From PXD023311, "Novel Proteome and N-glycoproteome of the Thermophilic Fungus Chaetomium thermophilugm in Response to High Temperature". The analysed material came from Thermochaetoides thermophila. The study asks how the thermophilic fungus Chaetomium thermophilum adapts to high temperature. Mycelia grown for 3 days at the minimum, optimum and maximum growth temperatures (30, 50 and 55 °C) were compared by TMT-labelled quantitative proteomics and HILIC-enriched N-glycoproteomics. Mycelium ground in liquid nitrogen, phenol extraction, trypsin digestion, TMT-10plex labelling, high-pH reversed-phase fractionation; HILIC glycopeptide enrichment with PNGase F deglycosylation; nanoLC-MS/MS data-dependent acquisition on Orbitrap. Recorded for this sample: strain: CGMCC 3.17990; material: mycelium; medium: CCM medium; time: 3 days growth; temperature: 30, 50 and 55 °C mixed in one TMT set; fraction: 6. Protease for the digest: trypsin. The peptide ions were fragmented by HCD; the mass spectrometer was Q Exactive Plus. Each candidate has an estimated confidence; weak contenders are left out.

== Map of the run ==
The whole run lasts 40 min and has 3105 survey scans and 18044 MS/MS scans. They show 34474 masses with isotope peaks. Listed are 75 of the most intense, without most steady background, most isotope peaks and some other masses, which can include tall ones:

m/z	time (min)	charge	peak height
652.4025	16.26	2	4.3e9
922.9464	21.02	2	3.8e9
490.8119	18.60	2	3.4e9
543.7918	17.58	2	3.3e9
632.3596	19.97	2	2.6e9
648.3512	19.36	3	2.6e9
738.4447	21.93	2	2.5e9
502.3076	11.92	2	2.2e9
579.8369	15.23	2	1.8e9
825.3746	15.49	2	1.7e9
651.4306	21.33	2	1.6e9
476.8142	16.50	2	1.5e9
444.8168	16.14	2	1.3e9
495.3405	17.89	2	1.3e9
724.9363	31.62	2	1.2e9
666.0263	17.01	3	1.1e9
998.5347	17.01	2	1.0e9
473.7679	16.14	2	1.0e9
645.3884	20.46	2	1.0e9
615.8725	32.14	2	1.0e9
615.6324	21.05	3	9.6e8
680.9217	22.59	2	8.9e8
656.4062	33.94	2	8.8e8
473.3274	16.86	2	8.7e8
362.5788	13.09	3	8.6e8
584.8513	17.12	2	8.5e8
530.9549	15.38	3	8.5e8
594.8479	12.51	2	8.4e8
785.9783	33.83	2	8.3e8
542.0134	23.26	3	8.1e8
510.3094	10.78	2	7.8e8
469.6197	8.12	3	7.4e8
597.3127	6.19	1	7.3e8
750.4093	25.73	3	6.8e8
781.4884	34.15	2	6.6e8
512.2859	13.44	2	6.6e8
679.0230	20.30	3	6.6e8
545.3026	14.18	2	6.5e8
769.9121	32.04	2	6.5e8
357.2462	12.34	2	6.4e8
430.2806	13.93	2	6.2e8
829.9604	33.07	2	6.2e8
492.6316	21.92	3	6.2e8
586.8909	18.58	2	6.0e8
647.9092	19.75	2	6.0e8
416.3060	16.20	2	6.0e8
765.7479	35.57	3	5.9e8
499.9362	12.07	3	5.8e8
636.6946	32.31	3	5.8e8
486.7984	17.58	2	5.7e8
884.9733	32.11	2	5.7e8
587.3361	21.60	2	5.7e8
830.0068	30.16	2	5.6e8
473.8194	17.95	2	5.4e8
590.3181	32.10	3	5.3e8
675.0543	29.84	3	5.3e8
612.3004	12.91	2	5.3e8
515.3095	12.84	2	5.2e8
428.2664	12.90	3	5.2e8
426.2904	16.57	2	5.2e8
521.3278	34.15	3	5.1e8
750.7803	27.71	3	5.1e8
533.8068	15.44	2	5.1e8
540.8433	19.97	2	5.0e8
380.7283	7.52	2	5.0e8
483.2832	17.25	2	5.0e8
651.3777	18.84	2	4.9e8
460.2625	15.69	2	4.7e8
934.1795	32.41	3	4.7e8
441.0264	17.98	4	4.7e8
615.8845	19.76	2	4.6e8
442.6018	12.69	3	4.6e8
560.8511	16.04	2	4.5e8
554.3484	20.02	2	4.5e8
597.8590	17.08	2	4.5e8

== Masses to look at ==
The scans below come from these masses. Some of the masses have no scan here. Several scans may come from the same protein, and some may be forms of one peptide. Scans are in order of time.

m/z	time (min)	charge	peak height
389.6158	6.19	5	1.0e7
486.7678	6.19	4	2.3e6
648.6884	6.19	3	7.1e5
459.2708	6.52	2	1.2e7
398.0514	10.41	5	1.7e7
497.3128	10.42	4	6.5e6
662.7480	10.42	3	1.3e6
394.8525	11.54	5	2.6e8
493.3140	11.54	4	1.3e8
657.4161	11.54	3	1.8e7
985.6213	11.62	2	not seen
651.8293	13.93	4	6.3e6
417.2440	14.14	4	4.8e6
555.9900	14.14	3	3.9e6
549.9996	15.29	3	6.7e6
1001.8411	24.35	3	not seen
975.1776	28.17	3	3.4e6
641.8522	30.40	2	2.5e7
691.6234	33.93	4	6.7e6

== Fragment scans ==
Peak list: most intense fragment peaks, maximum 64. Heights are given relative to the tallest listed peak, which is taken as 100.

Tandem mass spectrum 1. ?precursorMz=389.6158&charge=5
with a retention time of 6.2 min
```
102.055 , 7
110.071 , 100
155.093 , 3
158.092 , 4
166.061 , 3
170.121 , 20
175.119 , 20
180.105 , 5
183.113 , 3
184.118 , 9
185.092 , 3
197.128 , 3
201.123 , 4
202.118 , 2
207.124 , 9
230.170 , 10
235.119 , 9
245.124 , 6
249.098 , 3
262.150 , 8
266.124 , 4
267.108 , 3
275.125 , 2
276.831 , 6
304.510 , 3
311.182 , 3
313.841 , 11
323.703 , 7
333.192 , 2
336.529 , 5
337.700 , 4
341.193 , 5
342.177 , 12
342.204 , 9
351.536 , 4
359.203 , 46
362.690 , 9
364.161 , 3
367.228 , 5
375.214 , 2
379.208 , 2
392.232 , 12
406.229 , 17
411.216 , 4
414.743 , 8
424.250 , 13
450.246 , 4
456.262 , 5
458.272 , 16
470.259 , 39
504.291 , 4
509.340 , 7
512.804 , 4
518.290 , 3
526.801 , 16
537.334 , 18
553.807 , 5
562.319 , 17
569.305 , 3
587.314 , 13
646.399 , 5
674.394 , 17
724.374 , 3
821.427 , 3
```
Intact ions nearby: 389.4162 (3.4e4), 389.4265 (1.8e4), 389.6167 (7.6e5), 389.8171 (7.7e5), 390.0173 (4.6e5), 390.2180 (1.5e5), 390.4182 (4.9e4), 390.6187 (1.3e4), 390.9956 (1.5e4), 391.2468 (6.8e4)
Peak annotations:
y1 175.12
y2 262.15
y3 359.20
y3++ 180.11
y4 458.27
y5 587.31
y6 724.37
y6++ 362.69
y7 821.43
y7++ 411.22
b1 367.23
b1++ 184.12
b2 424.25
b3 537.33
b4 674.39
b4++ 337.70
b5++ 406.23
b6++ 470.26
b6+++ 313.84
b7++ 526.80
b7+++ 351.54
b8++ 562.32
b8+++ 375.21
y1-NH3 158.09
y2-NH3 245.12
y3-H2O 341.19
y3-NH3 342.18
y5-H2O 569.31
b7-NH3++ 518.29
b8-NH3++ 553.81
a3 509.34
a4 646.40
internal-PS 185.09
internal-VP 197.13
internal-PH-CO 207.12
internal-PH 235.12
internal-HE-H2O 249.10
internal-HQ 266.12
internal-HE 267.11
internal-HH 275.13
internal-PHE 364.16
internal-HQL 379.21
internal-HQLA 450.25
E immonium 102.06
H immonium 110.07
tag ion 230.17
ID: [TMT6plex]-HGLHHQLAPHEVPSR
Posterior probability: 0.99

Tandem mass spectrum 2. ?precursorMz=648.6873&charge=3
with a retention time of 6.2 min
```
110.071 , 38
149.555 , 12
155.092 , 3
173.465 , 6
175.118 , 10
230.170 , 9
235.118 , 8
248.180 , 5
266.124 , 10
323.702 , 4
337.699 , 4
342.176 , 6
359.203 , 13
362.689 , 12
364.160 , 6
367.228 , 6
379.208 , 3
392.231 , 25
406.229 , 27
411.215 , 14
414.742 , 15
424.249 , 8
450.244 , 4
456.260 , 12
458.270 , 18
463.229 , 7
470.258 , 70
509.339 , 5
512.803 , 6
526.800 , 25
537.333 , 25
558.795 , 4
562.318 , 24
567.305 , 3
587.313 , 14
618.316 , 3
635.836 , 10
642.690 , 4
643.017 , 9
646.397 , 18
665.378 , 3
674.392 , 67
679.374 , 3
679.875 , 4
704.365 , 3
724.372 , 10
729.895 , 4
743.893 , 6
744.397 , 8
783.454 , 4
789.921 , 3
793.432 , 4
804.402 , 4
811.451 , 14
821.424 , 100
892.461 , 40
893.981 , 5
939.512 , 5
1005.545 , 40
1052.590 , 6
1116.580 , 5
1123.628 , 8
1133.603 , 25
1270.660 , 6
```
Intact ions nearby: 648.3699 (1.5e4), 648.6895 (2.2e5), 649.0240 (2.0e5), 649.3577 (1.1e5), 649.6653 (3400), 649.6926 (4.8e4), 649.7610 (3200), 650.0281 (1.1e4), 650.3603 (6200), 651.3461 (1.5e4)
Same neutral mass as scan 1, at another charge and at about the same time. Shared peaks include scan 1's y1, y3, y4, y5, y6, y6++, y7 and y7++.
Peak annotations:
y1 175.12
y3 359.20
y4 458.27
y5 587.31
y6 724.37
y6++ 362.69
y7 821.42
y7++ 411.22
y8 892.46
y9 1005.55
y10 1133.60
y10++ 567.31
y11 1270.66
y11++ 635.84
y12++ 704.37
b1 367.23
b2 424.25
b3 537.33
b4 674.39
b4++ 337.70
b5 811.45
b5++ 406.23
b6 939.51
b6++ 470.26
b7 1052.59
b7++ 526.80
b8 1123.63
b8++ 562.32
b10++ 679.37
b11++ 743.89
b12++ 793.43
y3-NH3 342.18
y7-NH3 804.40
y10-NH3 1116.58
y10-NH3++ 558.80
a3 509.34
a4 646.40
a5 783.45
precursor-H2O+++ 642.69
precursor-NH3+++ 643.02
internal-PH 235.12
internal-HQ 266.12
internal-PHE 364.16
internal-HQL 379.21
internal-HQLA 450.24
internal-PHEV 463.23
H immonium 110.07
tag ion 230.17
b10++ iso1 679.88
b11++ iso1 744.40
ID: [TMT6plex]-HGLHHQLAPHEVPSR
Posterior probability: 0.99

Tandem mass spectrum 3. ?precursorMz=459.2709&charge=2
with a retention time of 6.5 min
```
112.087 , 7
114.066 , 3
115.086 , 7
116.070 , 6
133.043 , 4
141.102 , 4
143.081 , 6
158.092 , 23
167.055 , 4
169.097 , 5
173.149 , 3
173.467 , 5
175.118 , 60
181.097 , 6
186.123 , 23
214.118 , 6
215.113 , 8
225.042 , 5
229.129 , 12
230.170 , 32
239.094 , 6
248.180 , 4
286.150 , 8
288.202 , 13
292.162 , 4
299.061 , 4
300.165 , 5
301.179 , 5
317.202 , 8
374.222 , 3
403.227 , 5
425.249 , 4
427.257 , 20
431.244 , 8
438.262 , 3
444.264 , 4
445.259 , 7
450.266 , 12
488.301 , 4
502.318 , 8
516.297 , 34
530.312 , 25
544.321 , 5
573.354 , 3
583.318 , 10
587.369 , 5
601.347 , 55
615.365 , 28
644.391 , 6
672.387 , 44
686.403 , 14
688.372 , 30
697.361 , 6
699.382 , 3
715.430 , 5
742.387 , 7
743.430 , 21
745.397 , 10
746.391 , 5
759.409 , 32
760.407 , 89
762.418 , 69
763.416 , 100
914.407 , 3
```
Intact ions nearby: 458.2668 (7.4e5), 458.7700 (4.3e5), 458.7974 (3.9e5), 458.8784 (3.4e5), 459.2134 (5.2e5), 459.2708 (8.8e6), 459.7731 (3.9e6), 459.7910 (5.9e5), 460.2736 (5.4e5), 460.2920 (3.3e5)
Peak annotations:
y1 175.12
y6 544.32
y7 601.35
y7++ 301.18
b1 317.20
b2 374.22
b3 445.26
b4 516.30
b5 615.37
b6 686.40
b7 743.43
y1-NH3 158.09
y2-NH3 215.11
y3-NH3 286.15
a4 488.30
a5 587.37
a7 715.43
precursor-H2O++ 450.27
R-NH3 immonium 112.09
tag ion 230.17
ID: [TMT6plex]-SGAAVAGR
Posterior probability: 0.99

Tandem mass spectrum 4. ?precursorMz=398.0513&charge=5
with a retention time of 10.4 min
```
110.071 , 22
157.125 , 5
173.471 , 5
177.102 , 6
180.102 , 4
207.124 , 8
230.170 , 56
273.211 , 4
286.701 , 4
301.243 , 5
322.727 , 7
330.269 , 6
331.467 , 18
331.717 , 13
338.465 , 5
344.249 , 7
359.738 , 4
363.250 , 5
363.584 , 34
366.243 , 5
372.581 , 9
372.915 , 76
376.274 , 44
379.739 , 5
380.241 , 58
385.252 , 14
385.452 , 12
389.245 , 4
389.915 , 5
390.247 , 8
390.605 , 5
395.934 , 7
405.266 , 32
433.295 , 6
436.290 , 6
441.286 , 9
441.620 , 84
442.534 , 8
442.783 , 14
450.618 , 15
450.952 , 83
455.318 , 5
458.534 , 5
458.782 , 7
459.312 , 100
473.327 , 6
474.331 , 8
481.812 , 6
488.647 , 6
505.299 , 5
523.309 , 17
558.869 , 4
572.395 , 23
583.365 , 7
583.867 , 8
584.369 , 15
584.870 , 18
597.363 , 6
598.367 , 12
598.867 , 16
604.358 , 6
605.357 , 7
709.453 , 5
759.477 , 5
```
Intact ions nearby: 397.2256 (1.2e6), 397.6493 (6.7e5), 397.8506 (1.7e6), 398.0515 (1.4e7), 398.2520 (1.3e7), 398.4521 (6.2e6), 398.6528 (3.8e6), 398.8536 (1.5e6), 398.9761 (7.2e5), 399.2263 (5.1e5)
Peak annotations:
y1 376.27
y2 523.31
b2++ 322.73
b3 759.48
b3++ 380.24
b4++ 558.87
b4+++ 372.92
b5+++ 405.27
b6+++ 450.95
b7+++ 488.65
y2-CH4SO 459.31
y2-H2O 505.30
y3-CH4SO 572.40
y4-CH4SO 709.45
precursor-CH4SO^5 385.25
H immonium 110.07
tag ion 230.17
precursor-CH4SO^5 iso1 385.45
ID: [TMT6plex]-K[TMT6plex]GDK[TMT6plex]PHLM[Oxidation]K[TMT6plex]
Posterior probability: 0.98

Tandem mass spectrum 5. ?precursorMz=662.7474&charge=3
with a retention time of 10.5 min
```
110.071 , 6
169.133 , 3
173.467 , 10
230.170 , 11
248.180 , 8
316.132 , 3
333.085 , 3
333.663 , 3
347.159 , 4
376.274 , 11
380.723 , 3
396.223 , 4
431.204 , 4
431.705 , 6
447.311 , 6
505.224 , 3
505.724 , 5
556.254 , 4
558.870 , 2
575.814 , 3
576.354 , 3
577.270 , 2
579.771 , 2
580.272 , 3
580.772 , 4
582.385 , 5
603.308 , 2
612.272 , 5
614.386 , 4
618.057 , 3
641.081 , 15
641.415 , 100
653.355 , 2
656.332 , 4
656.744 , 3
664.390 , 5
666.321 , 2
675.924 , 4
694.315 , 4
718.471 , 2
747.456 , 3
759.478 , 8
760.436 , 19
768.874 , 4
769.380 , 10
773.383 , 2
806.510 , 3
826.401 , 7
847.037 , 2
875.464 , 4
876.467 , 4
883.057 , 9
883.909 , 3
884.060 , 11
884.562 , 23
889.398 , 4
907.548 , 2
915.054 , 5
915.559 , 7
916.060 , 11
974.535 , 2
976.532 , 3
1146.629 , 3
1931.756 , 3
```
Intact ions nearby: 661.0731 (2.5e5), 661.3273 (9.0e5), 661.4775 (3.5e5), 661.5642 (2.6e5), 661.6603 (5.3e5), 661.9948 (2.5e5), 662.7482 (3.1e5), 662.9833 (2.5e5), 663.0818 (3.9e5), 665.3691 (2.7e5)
Same neutral mass as scan 4, in a different charge state and at about the same time. Recurring here: that scan's b3, b4++ and y1.
Peak annotations:
y1 376.27
y6++ 614.39
b3 759.48
b4++ 558.87
b6++ 675.92
y5-CH4SO 806.51
y6-CH4SO++ 582.39
precursor-CH4SO+++ 641.42
precursor-H2O+++ 656.74
H immonium 110.07
tag ion 230.17
ID: [TMT6plex]-K[TMT6plex]GDK[TMT6plex]PHLM[Oxidation]K[TMT6plex]
Posterior probability: 0.90

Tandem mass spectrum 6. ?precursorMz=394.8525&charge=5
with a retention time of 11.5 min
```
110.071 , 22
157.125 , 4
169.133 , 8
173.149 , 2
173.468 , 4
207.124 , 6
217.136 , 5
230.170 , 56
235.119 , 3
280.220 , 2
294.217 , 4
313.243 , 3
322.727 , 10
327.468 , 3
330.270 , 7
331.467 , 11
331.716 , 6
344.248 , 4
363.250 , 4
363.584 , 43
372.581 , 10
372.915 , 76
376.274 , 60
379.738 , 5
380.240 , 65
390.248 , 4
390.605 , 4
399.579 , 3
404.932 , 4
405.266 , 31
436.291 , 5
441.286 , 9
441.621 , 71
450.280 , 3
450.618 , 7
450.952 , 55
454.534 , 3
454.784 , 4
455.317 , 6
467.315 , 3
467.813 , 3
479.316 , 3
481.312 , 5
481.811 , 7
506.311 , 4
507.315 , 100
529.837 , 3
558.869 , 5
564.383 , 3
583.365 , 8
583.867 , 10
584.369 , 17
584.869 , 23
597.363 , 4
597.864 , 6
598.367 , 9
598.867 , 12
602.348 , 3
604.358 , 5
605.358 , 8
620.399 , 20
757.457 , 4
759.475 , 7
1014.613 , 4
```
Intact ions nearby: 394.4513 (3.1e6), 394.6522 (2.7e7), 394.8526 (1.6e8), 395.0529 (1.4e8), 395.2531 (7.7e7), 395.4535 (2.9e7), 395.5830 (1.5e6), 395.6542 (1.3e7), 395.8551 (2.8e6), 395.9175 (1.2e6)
Against scan 4, this peptide measures about 15.99 Da lighter. Shared peaks include that scan's b2++, b3, b3++, b4++, b4+++, b5+++, b6+++ and y1. Shifted by that mass: that scan's y2 to 507.32.
Peak annotations:
y1 376.27
y2 507.32
y3 620.40
y4 757.46
b1++ 294.22
b2++ 322.73
b3 759.48
b3++ 380.24
b4++ 558.87
b4+++ 372.92
b5+++ 405.27
b6+++ 450.95
internal-PH-CO 207.12
internal-PH 235.12
internal-K[TMT6plex]P 455.32
H immonium 110.07
tag ion 230.17
ID: [TMT6plex]-K[TMT6plex]GDK[TMT6plex]PHLMK[TMT6plex]
Posterior probability: 0.99

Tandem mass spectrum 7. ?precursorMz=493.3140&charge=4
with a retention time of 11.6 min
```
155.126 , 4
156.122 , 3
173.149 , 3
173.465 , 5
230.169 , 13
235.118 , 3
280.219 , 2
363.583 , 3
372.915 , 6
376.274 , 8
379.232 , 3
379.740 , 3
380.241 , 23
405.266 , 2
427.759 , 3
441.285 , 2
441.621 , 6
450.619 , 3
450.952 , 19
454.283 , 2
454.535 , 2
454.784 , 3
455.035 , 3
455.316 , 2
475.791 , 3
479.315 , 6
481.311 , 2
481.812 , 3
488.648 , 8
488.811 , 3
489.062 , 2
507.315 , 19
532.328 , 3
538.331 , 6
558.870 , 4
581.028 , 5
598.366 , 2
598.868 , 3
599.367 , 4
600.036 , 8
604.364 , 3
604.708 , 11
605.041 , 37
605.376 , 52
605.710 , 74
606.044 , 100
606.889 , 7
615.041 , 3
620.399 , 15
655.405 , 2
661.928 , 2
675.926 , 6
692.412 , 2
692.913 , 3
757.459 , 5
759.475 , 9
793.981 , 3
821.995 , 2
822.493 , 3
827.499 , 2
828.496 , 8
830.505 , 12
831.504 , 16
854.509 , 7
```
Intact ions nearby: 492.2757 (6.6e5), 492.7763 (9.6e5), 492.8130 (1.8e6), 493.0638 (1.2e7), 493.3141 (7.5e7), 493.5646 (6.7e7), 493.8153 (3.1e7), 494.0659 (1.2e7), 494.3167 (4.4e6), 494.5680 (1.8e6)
Same neutral mass as scan 6, in a different charge state and at about the same time. Shared peaks include that scan's b4++, b4+++, b5+++, b6+++, y1, y2, y3 and y4.
Peak annotations:
y1 376.27
y2 507.32
y3 620.40
y4 757.46
y4++ 379.23
y5 854.51
y5++ 427.76
y8++ 692.41
b3 759.48
b3++ 380.24
b4++ 558.87
b4+++ 372.92
b5+++ 405.27
b6++ 675.93
b6+++ 450.95
b7+++ 488.65
b8+++ 532.33
precursor-H2O++++ 488.81
precursor-NH3++++ 489.06
tag ion 230.17
y8++ iso1 692.91
ID: [TMT6plex]-K[TMT6plex]GDK[TMT6plex]PHLMK[TMT6plex]
Posterior probability: 0.99

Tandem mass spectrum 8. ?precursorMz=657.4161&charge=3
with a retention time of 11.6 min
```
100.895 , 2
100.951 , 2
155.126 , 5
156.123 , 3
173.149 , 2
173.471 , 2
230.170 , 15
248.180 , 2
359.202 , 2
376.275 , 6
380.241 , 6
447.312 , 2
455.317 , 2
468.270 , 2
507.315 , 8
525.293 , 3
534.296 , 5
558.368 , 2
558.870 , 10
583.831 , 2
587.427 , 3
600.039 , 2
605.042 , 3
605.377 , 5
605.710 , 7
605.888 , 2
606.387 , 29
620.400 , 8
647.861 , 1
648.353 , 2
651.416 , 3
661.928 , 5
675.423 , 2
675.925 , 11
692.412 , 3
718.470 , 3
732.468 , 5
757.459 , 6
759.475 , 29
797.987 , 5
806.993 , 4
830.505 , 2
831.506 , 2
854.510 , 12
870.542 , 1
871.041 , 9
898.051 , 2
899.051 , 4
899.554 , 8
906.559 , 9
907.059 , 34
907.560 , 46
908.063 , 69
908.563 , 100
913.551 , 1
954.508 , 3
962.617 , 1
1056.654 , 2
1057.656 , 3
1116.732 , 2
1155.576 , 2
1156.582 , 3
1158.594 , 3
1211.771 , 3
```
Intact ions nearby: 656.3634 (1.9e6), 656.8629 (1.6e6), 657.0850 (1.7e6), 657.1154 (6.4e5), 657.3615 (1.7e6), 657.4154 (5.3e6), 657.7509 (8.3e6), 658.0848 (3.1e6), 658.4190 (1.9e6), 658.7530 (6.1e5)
Same neutral mass as scan 6, in a different charge state and at about the same time. The peaks in common include that scan's b3, b3++, b4++, y1, y2, y3 and y4.
Peak annotations:
y1 376.28
y2 507.32
y3 620.40
y4 757.46
y5 854.51
y6 1211.77
y6++ 606.39
y8++ 692.41
b1 587.43
b3 759.48
b3++ 380.24
b4 1116.73
b4++ 558.87
b6++ 675.93
b7++ 732.47
b8++ 797.99
precursor-H2O+++ 651.42
tag ion 230.17
ID: [TMT6plex]-K[TMT6plex]GDK[TMT6plex]PHLMK[TMT6plex]
Posterior probability: 0.99

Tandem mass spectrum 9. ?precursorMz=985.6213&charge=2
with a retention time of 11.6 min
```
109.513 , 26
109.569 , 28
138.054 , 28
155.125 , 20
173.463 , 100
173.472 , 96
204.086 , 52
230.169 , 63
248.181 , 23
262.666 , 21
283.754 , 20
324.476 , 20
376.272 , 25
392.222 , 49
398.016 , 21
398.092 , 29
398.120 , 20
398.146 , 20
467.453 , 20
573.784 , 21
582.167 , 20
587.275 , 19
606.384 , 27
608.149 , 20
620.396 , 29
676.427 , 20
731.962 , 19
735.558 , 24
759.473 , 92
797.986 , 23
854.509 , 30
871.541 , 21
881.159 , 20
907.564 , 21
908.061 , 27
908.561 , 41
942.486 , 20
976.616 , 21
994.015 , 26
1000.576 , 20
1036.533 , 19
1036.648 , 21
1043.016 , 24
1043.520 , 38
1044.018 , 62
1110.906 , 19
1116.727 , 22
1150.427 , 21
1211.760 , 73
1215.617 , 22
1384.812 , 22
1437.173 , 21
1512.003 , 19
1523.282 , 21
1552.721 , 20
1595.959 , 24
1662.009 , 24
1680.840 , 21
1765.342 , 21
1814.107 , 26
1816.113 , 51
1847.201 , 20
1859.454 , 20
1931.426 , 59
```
The same neutral mass as scan 7, at another charge and at about the same time. Shared peaks include that scan's b3, y1, y3 and y5.
Peak annotations:
y1 376.27
y3 620.40
y5 854.51
y6 1211.76
y6++ 606.38
b3 759.47
b4 1116.73
b8++ 797.99
precursor-H2O++ 976.62
tag ion 230.17
ID: [TMT6plex]-K[TMT6plex]GDK[TMT6plex]PHLMK[TMT6plex]
Posterior probability: 0.90

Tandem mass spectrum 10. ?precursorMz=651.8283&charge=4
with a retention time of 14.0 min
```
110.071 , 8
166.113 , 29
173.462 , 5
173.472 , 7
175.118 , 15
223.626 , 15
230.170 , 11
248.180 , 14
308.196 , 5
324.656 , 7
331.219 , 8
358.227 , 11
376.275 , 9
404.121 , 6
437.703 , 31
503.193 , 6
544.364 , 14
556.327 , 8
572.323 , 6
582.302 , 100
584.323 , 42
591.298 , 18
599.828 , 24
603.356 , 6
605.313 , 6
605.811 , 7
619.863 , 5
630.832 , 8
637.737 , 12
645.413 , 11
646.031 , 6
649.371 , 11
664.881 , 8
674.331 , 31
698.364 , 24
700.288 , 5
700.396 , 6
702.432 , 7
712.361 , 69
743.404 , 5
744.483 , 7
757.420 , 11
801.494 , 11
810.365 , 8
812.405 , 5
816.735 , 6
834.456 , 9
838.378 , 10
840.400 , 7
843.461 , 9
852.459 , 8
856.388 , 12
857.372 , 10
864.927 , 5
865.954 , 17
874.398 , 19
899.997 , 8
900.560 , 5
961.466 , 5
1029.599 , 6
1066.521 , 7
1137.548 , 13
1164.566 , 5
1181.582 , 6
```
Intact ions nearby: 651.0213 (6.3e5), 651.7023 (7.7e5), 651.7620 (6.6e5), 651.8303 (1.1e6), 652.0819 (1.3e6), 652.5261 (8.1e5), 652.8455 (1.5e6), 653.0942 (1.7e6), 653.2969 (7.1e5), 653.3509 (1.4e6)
Peak annotations:
y1 175.12
y2 331.22
y2++ 166.11
y3++ 223.63
y5++ 324.66
y7 874.40
y7++ 437.70
y10 1181.58
y10++ 591.30
y17+++ 674.33
b2 358.23
b4 584.32
b9++ 582.30
b10++ 630.83
b11++ 712.36
b14++ 865.95
b19++ 1137.55
y7-H2O 856.39
y7-NH3 857.37
y9-H2O 1066.52
y10-NH3 1164.57
a4 556.33
internal-PPL 308.20
internal-PESDDR 700.29
tag ion 230.17
ID: [TMT6plex]-GAPEPPRDNPYPPLPESDDRR
Posterior probability: 0.99

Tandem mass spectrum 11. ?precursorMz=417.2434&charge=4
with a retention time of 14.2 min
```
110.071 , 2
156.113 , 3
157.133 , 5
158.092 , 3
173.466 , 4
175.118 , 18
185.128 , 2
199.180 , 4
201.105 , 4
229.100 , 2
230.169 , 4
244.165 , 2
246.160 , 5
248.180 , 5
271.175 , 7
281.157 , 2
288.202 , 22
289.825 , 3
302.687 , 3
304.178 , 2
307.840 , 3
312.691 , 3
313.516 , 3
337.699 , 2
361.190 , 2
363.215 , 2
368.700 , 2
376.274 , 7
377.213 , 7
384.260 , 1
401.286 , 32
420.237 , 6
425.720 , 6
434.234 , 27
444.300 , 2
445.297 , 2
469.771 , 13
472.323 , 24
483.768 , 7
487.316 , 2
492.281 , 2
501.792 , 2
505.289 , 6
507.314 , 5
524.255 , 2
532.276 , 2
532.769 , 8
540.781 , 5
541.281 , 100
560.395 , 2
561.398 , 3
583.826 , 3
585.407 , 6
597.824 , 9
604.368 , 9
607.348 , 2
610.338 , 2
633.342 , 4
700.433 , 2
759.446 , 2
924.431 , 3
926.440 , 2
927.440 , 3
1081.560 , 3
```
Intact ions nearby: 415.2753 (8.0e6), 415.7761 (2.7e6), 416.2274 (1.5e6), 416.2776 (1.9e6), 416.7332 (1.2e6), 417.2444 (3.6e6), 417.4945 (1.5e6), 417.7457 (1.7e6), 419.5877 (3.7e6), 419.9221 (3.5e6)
Peak annotations:
y1 175.12
y2 288.20
y3 401.29
y4 472.32
y5 585.41
y6 700.43
b2 487.32
b2++ 244.17
b3++ 312.69
b4++ 377.21
b5++ 434.23
b5+++ 289.83
b6++ 483.77
b7 1081.56
b7++ 541.28
b7+++ 361.19
b8++ 597.82
b9++ 633.34
y1-NH3 158.09
y2-NH3 271.18
y3-NH3 384.26
b3-NH3 607.35
b3-NH3++ 304.18
b4-NH3++ 368.70
b5-NH3++ 425.72
b7-H2O++ 532.28
b7-NH3++ 532.77
internal-LA-CO 157.13
internal-LA 185.13
H immonium 110.07
tag ion 230.17
ID: [TMT6plex]-TRHENVDLAIIR
Posterior probability: 0.99

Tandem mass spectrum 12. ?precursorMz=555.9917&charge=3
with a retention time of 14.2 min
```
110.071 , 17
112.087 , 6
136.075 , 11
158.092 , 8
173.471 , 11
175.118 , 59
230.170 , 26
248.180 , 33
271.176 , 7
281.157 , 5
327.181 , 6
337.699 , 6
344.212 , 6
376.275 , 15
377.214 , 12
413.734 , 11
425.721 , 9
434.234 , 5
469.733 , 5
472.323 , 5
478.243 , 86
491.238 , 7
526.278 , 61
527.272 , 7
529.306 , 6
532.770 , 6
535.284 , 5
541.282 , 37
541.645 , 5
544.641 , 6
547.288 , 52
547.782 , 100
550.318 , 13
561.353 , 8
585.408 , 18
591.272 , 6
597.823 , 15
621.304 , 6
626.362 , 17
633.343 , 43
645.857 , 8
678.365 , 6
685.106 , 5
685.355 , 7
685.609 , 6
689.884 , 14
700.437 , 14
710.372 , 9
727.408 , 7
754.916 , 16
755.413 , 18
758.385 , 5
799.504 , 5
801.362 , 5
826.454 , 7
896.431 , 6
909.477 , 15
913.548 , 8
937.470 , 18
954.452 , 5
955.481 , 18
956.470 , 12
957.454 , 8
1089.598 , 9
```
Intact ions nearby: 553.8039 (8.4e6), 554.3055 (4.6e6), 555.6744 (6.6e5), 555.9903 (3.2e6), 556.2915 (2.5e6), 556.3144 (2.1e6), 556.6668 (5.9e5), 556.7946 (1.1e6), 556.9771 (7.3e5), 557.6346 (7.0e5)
The same neutral mass as scan 11, at another charge and at about the same time. Recurring here: that scan's b5++, b7++, b8++, b9++, y1, y4, y5 and y6.
Peak annotations:
y1 175.12
y4 472.32
y5 585.41
y6 700.44
y7 799.50
y8 913.55
b4++ 377.21
b5++ 434.23
b7++ 541.28
b8++ 597.82
b9++ 633.34
b10++ 689.88
y1-NH3 158.09
y2-NH3 271.18
b5-NH3++ 425.72
b7-NH3++ 532.77
precursor-NH3+++ 550.32
H immonium 110.07
R-NH3 immonium 112.09
tag ion 230.17
ID: [TMT6plex]-TRHENVDLAIIR
Posterior probability: 0.99

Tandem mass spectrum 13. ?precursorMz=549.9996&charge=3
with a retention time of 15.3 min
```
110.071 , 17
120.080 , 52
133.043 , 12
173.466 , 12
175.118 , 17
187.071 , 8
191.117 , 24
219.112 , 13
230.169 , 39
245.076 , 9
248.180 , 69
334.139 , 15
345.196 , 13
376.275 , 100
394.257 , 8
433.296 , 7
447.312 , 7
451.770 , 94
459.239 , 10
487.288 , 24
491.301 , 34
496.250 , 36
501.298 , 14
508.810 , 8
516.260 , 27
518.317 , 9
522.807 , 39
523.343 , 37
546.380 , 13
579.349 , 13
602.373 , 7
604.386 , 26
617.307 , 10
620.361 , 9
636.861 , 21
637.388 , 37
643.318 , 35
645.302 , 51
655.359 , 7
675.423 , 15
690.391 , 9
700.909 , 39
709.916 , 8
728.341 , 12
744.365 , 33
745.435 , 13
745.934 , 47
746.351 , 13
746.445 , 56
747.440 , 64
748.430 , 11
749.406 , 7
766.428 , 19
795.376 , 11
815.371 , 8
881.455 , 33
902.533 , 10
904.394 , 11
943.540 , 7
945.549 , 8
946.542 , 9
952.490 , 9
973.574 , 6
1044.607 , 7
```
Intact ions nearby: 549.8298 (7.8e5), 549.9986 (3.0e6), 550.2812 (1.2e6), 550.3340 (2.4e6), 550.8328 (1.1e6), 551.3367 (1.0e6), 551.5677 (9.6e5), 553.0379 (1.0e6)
Peak annotations:
y1 376.28
y2 491.30
y3 604.39
y4 675.42
b5 973.57
b5++ 487.29
b6 1044.61
b6++ 522.81
b7++ 579.35
b8++ 636.86
tag ion 230.17
ID: [TMT6plex]-AADQ[Deamidated]K[TMT6plex]AIDK[TMT6plex]
Posterior probability: 0.90

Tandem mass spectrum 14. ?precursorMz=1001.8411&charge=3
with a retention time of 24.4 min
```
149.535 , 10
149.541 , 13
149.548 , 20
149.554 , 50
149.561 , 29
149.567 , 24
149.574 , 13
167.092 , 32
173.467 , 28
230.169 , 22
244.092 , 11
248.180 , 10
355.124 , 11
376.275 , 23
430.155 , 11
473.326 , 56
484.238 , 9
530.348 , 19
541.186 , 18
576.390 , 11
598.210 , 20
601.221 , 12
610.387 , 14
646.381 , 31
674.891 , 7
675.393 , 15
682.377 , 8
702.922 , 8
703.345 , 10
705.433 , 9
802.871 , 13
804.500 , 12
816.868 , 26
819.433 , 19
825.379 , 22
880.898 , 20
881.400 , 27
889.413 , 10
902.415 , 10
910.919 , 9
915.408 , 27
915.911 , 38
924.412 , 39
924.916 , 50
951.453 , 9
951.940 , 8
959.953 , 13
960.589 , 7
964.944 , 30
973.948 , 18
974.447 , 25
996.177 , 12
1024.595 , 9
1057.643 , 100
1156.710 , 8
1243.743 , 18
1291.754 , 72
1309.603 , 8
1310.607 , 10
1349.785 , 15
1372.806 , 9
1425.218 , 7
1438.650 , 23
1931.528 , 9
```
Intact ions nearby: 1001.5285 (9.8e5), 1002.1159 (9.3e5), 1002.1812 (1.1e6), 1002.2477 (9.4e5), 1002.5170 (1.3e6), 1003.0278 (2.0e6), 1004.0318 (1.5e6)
Peak annotations:
y1 376.28
y3 576.39
y4 705.43
y5 804.50
y7 960.59
y8 1057.64
y9 1156.71
y10 1243.74
b4 703.35
b6 889.41
b10 1309.60
b11 1438.65
b12++ 816.87
b13++ 880.90
b14++ 924.41
b15++ 973.95
b14-H2O++ 915.41
b15-H2O++ 964.94
precursor-NH3+++ 996.18
tag ion 230.17
b13++ iso1 881.40
b14-H2O++ iso1 915.91
b14++ iso1 924.92
b15++ iso1 974.45
b10 iso1 1310.61
ID: [TMT6plex]-ENTEGEYSGLEH[Carbamidomethyl]QSVPGVVESLK[TMT6plex]
Posterior probability: 0.90

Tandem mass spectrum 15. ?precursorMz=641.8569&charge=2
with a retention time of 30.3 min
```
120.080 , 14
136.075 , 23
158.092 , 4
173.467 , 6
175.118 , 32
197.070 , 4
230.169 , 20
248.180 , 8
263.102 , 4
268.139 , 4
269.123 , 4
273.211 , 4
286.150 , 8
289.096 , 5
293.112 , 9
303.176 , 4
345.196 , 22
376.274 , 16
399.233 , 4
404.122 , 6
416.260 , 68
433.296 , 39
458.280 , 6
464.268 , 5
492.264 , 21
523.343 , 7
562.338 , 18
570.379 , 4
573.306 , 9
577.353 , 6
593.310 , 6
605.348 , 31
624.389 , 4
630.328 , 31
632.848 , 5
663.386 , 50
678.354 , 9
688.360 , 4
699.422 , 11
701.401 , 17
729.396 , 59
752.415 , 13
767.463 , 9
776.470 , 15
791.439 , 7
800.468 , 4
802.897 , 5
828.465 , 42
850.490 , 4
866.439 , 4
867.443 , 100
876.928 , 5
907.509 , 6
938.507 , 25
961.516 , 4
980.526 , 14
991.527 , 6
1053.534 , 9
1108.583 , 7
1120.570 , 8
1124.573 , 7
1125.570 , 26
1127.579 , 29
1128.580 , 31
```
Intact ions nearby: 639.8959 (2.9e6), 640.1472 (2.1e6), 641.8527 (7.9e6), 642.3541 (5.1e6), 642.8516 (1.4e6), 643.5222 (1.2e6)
Peak annotations:
y1 175.12
y2 303.18
y3 416.26
y5 678.35
y6 791.44
y7 938.51
b1 345.20
b2 492.26
b3 605.35
b4 752.42
b5 867.44
b6 980.53
b7 1108.58
y1-NH3 158.09
y2-NH3 286.15
y3-NH3 399.23
a2 464.27
a3 577.35
precursor-H2O++ 632.85
internal-FD 263.10
F immonium 120.08
tag ion 230.17
ID: [TMT6plex]-DFIFDLQR
Posterior probability: 0.90

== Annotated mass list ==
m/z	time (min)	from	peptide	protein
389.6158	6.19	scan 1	[TMT6plex]-HGLHHQLAPHEVPSR	S-methyl-5'-thioadenosine phosphorylase (G0S904)
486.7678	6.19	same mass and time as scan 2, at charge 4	[TMT6plex]-HGLHHQLAPHEVPSR	S-methyl-5'-thioadenosine phosphorylase (G0S904)
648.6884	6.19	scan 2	[TMT6plex]-HGLHHQLAPHEVPSR	S-methyl-5'-thioadenosine phosphorylase (G0S904)
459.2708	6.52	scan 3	[TMT6plex]-SGAAVAGR	Actin cytoskeleton-regulatory complex protein PAN1 (G0S4R3)
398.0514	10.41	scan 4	[TMT6plex]-K[TMT6plex]GDK[TMT6plex]PHLM[Oxidation]K[TMT6plex]	60S ribosomal protein L6 (G0S0D6)
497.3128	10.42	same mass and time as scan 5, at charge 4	[TMT6plex]-K[TMT6plex]GDK[TMT6plex]PHLM[Oxidation]K[TMT6plex]	60S ribosomal protein L6 (G0S0D6)
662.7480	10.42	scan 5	[TMT6plex]-K[TMT6plex]GDK[TMT6plex]PHLM[Oxidation]K[TMT6plex]	60S ribosomal protein L6 (G0S0D6)
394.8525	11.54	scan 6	[TMT6plex]-K[TMT6plex]GDK[TMT6plex]PHLMK[TMT6plex]	60S ribosomal protein L6 (G0S0D6)
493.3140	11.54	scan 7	[TMT6plex]-K[TMT6plex]GDK[TMT6plex]PHLMK[TMT6plex]	60S ribosomal protein L6 (G0S0D6)
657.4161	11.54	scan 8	[TMT6plex]-K[TMT6plex]GDK[TMT6plex]PHLMK[TMT6plex]	60S ribosomal protein L6 (G0S0D6)
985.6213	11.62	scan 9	[TMT6plex]-K[TMT6plex]GDK[TMT6plex]PHLMK[TMT6plex]	60S ribosomal protein L6 (G0S0D6)
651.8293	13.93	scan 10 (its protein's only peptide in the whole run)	[TMT6plex]-GAPEPPRDNPYPPLPESDDRR	Zn(2)-C6 fungal-type domain-containing protein (G0S0X8) (rests on one peptide)
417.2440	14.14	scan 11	[TMT6plex]-TRHENVDLAIIR	Isocitrate dehydrogenase [NAD] subunit 1, mitochondrial (G0SC38)
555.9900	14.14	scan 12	[TMT6plex]-TRHENVDLAIIR	Isocitrate dehydrogenase [NAD] subunit 1, mitochondrial (G0SC38)
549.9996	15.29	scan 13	[TMT6plex]-AADQ[Deamidated]K[TMT6plex]AIDK[TMT6plex]	60S ribosomal protein L6 (G0S0D6)
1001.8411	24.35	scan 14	[TMT6plex]-ENTEGEYSGLEH[Carbamidomethyl]QSVPGVVESLK[TMT6plex]	Isocitrate dehydrogenase [NAD] subunit 1, mitochondrial (G0SC38)
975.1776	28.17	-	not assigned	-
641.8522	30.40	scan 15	[TMT6plex]-DFIFDLQR	Actin cytoskeleton-regulatory complex protein PAN1 (G0S4R3)
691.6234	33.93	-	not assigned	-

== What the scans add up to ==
- Scans 3 and 15: 2 peptides of Actin cytoskeleton-regulatory complex protein PAN1 (CTHT_0023240, G0S4R3, Chaetomium thermophilum). These scans cover residues 854-861 and 1456-1463 of its 1466 residues.
- Scans 4, 5, 6, 7, 8, 9 and 13: 2 peptides of 60S ribosomal protein L6 (CTHT_0009640, G0S0D6, Chaetomium thermophilum). These scans cover residues 159-167 and 191-199 of its 200 residues.
- Scans 11, 12 and 14: 2 peptides of Isocitrate dehydrogenase [NAD] subunit 1, mitochondrial (CTHT_0055800, G0SC38, Chaetomium thermophilum). These scans cover residues 162-196 of its 393 residues.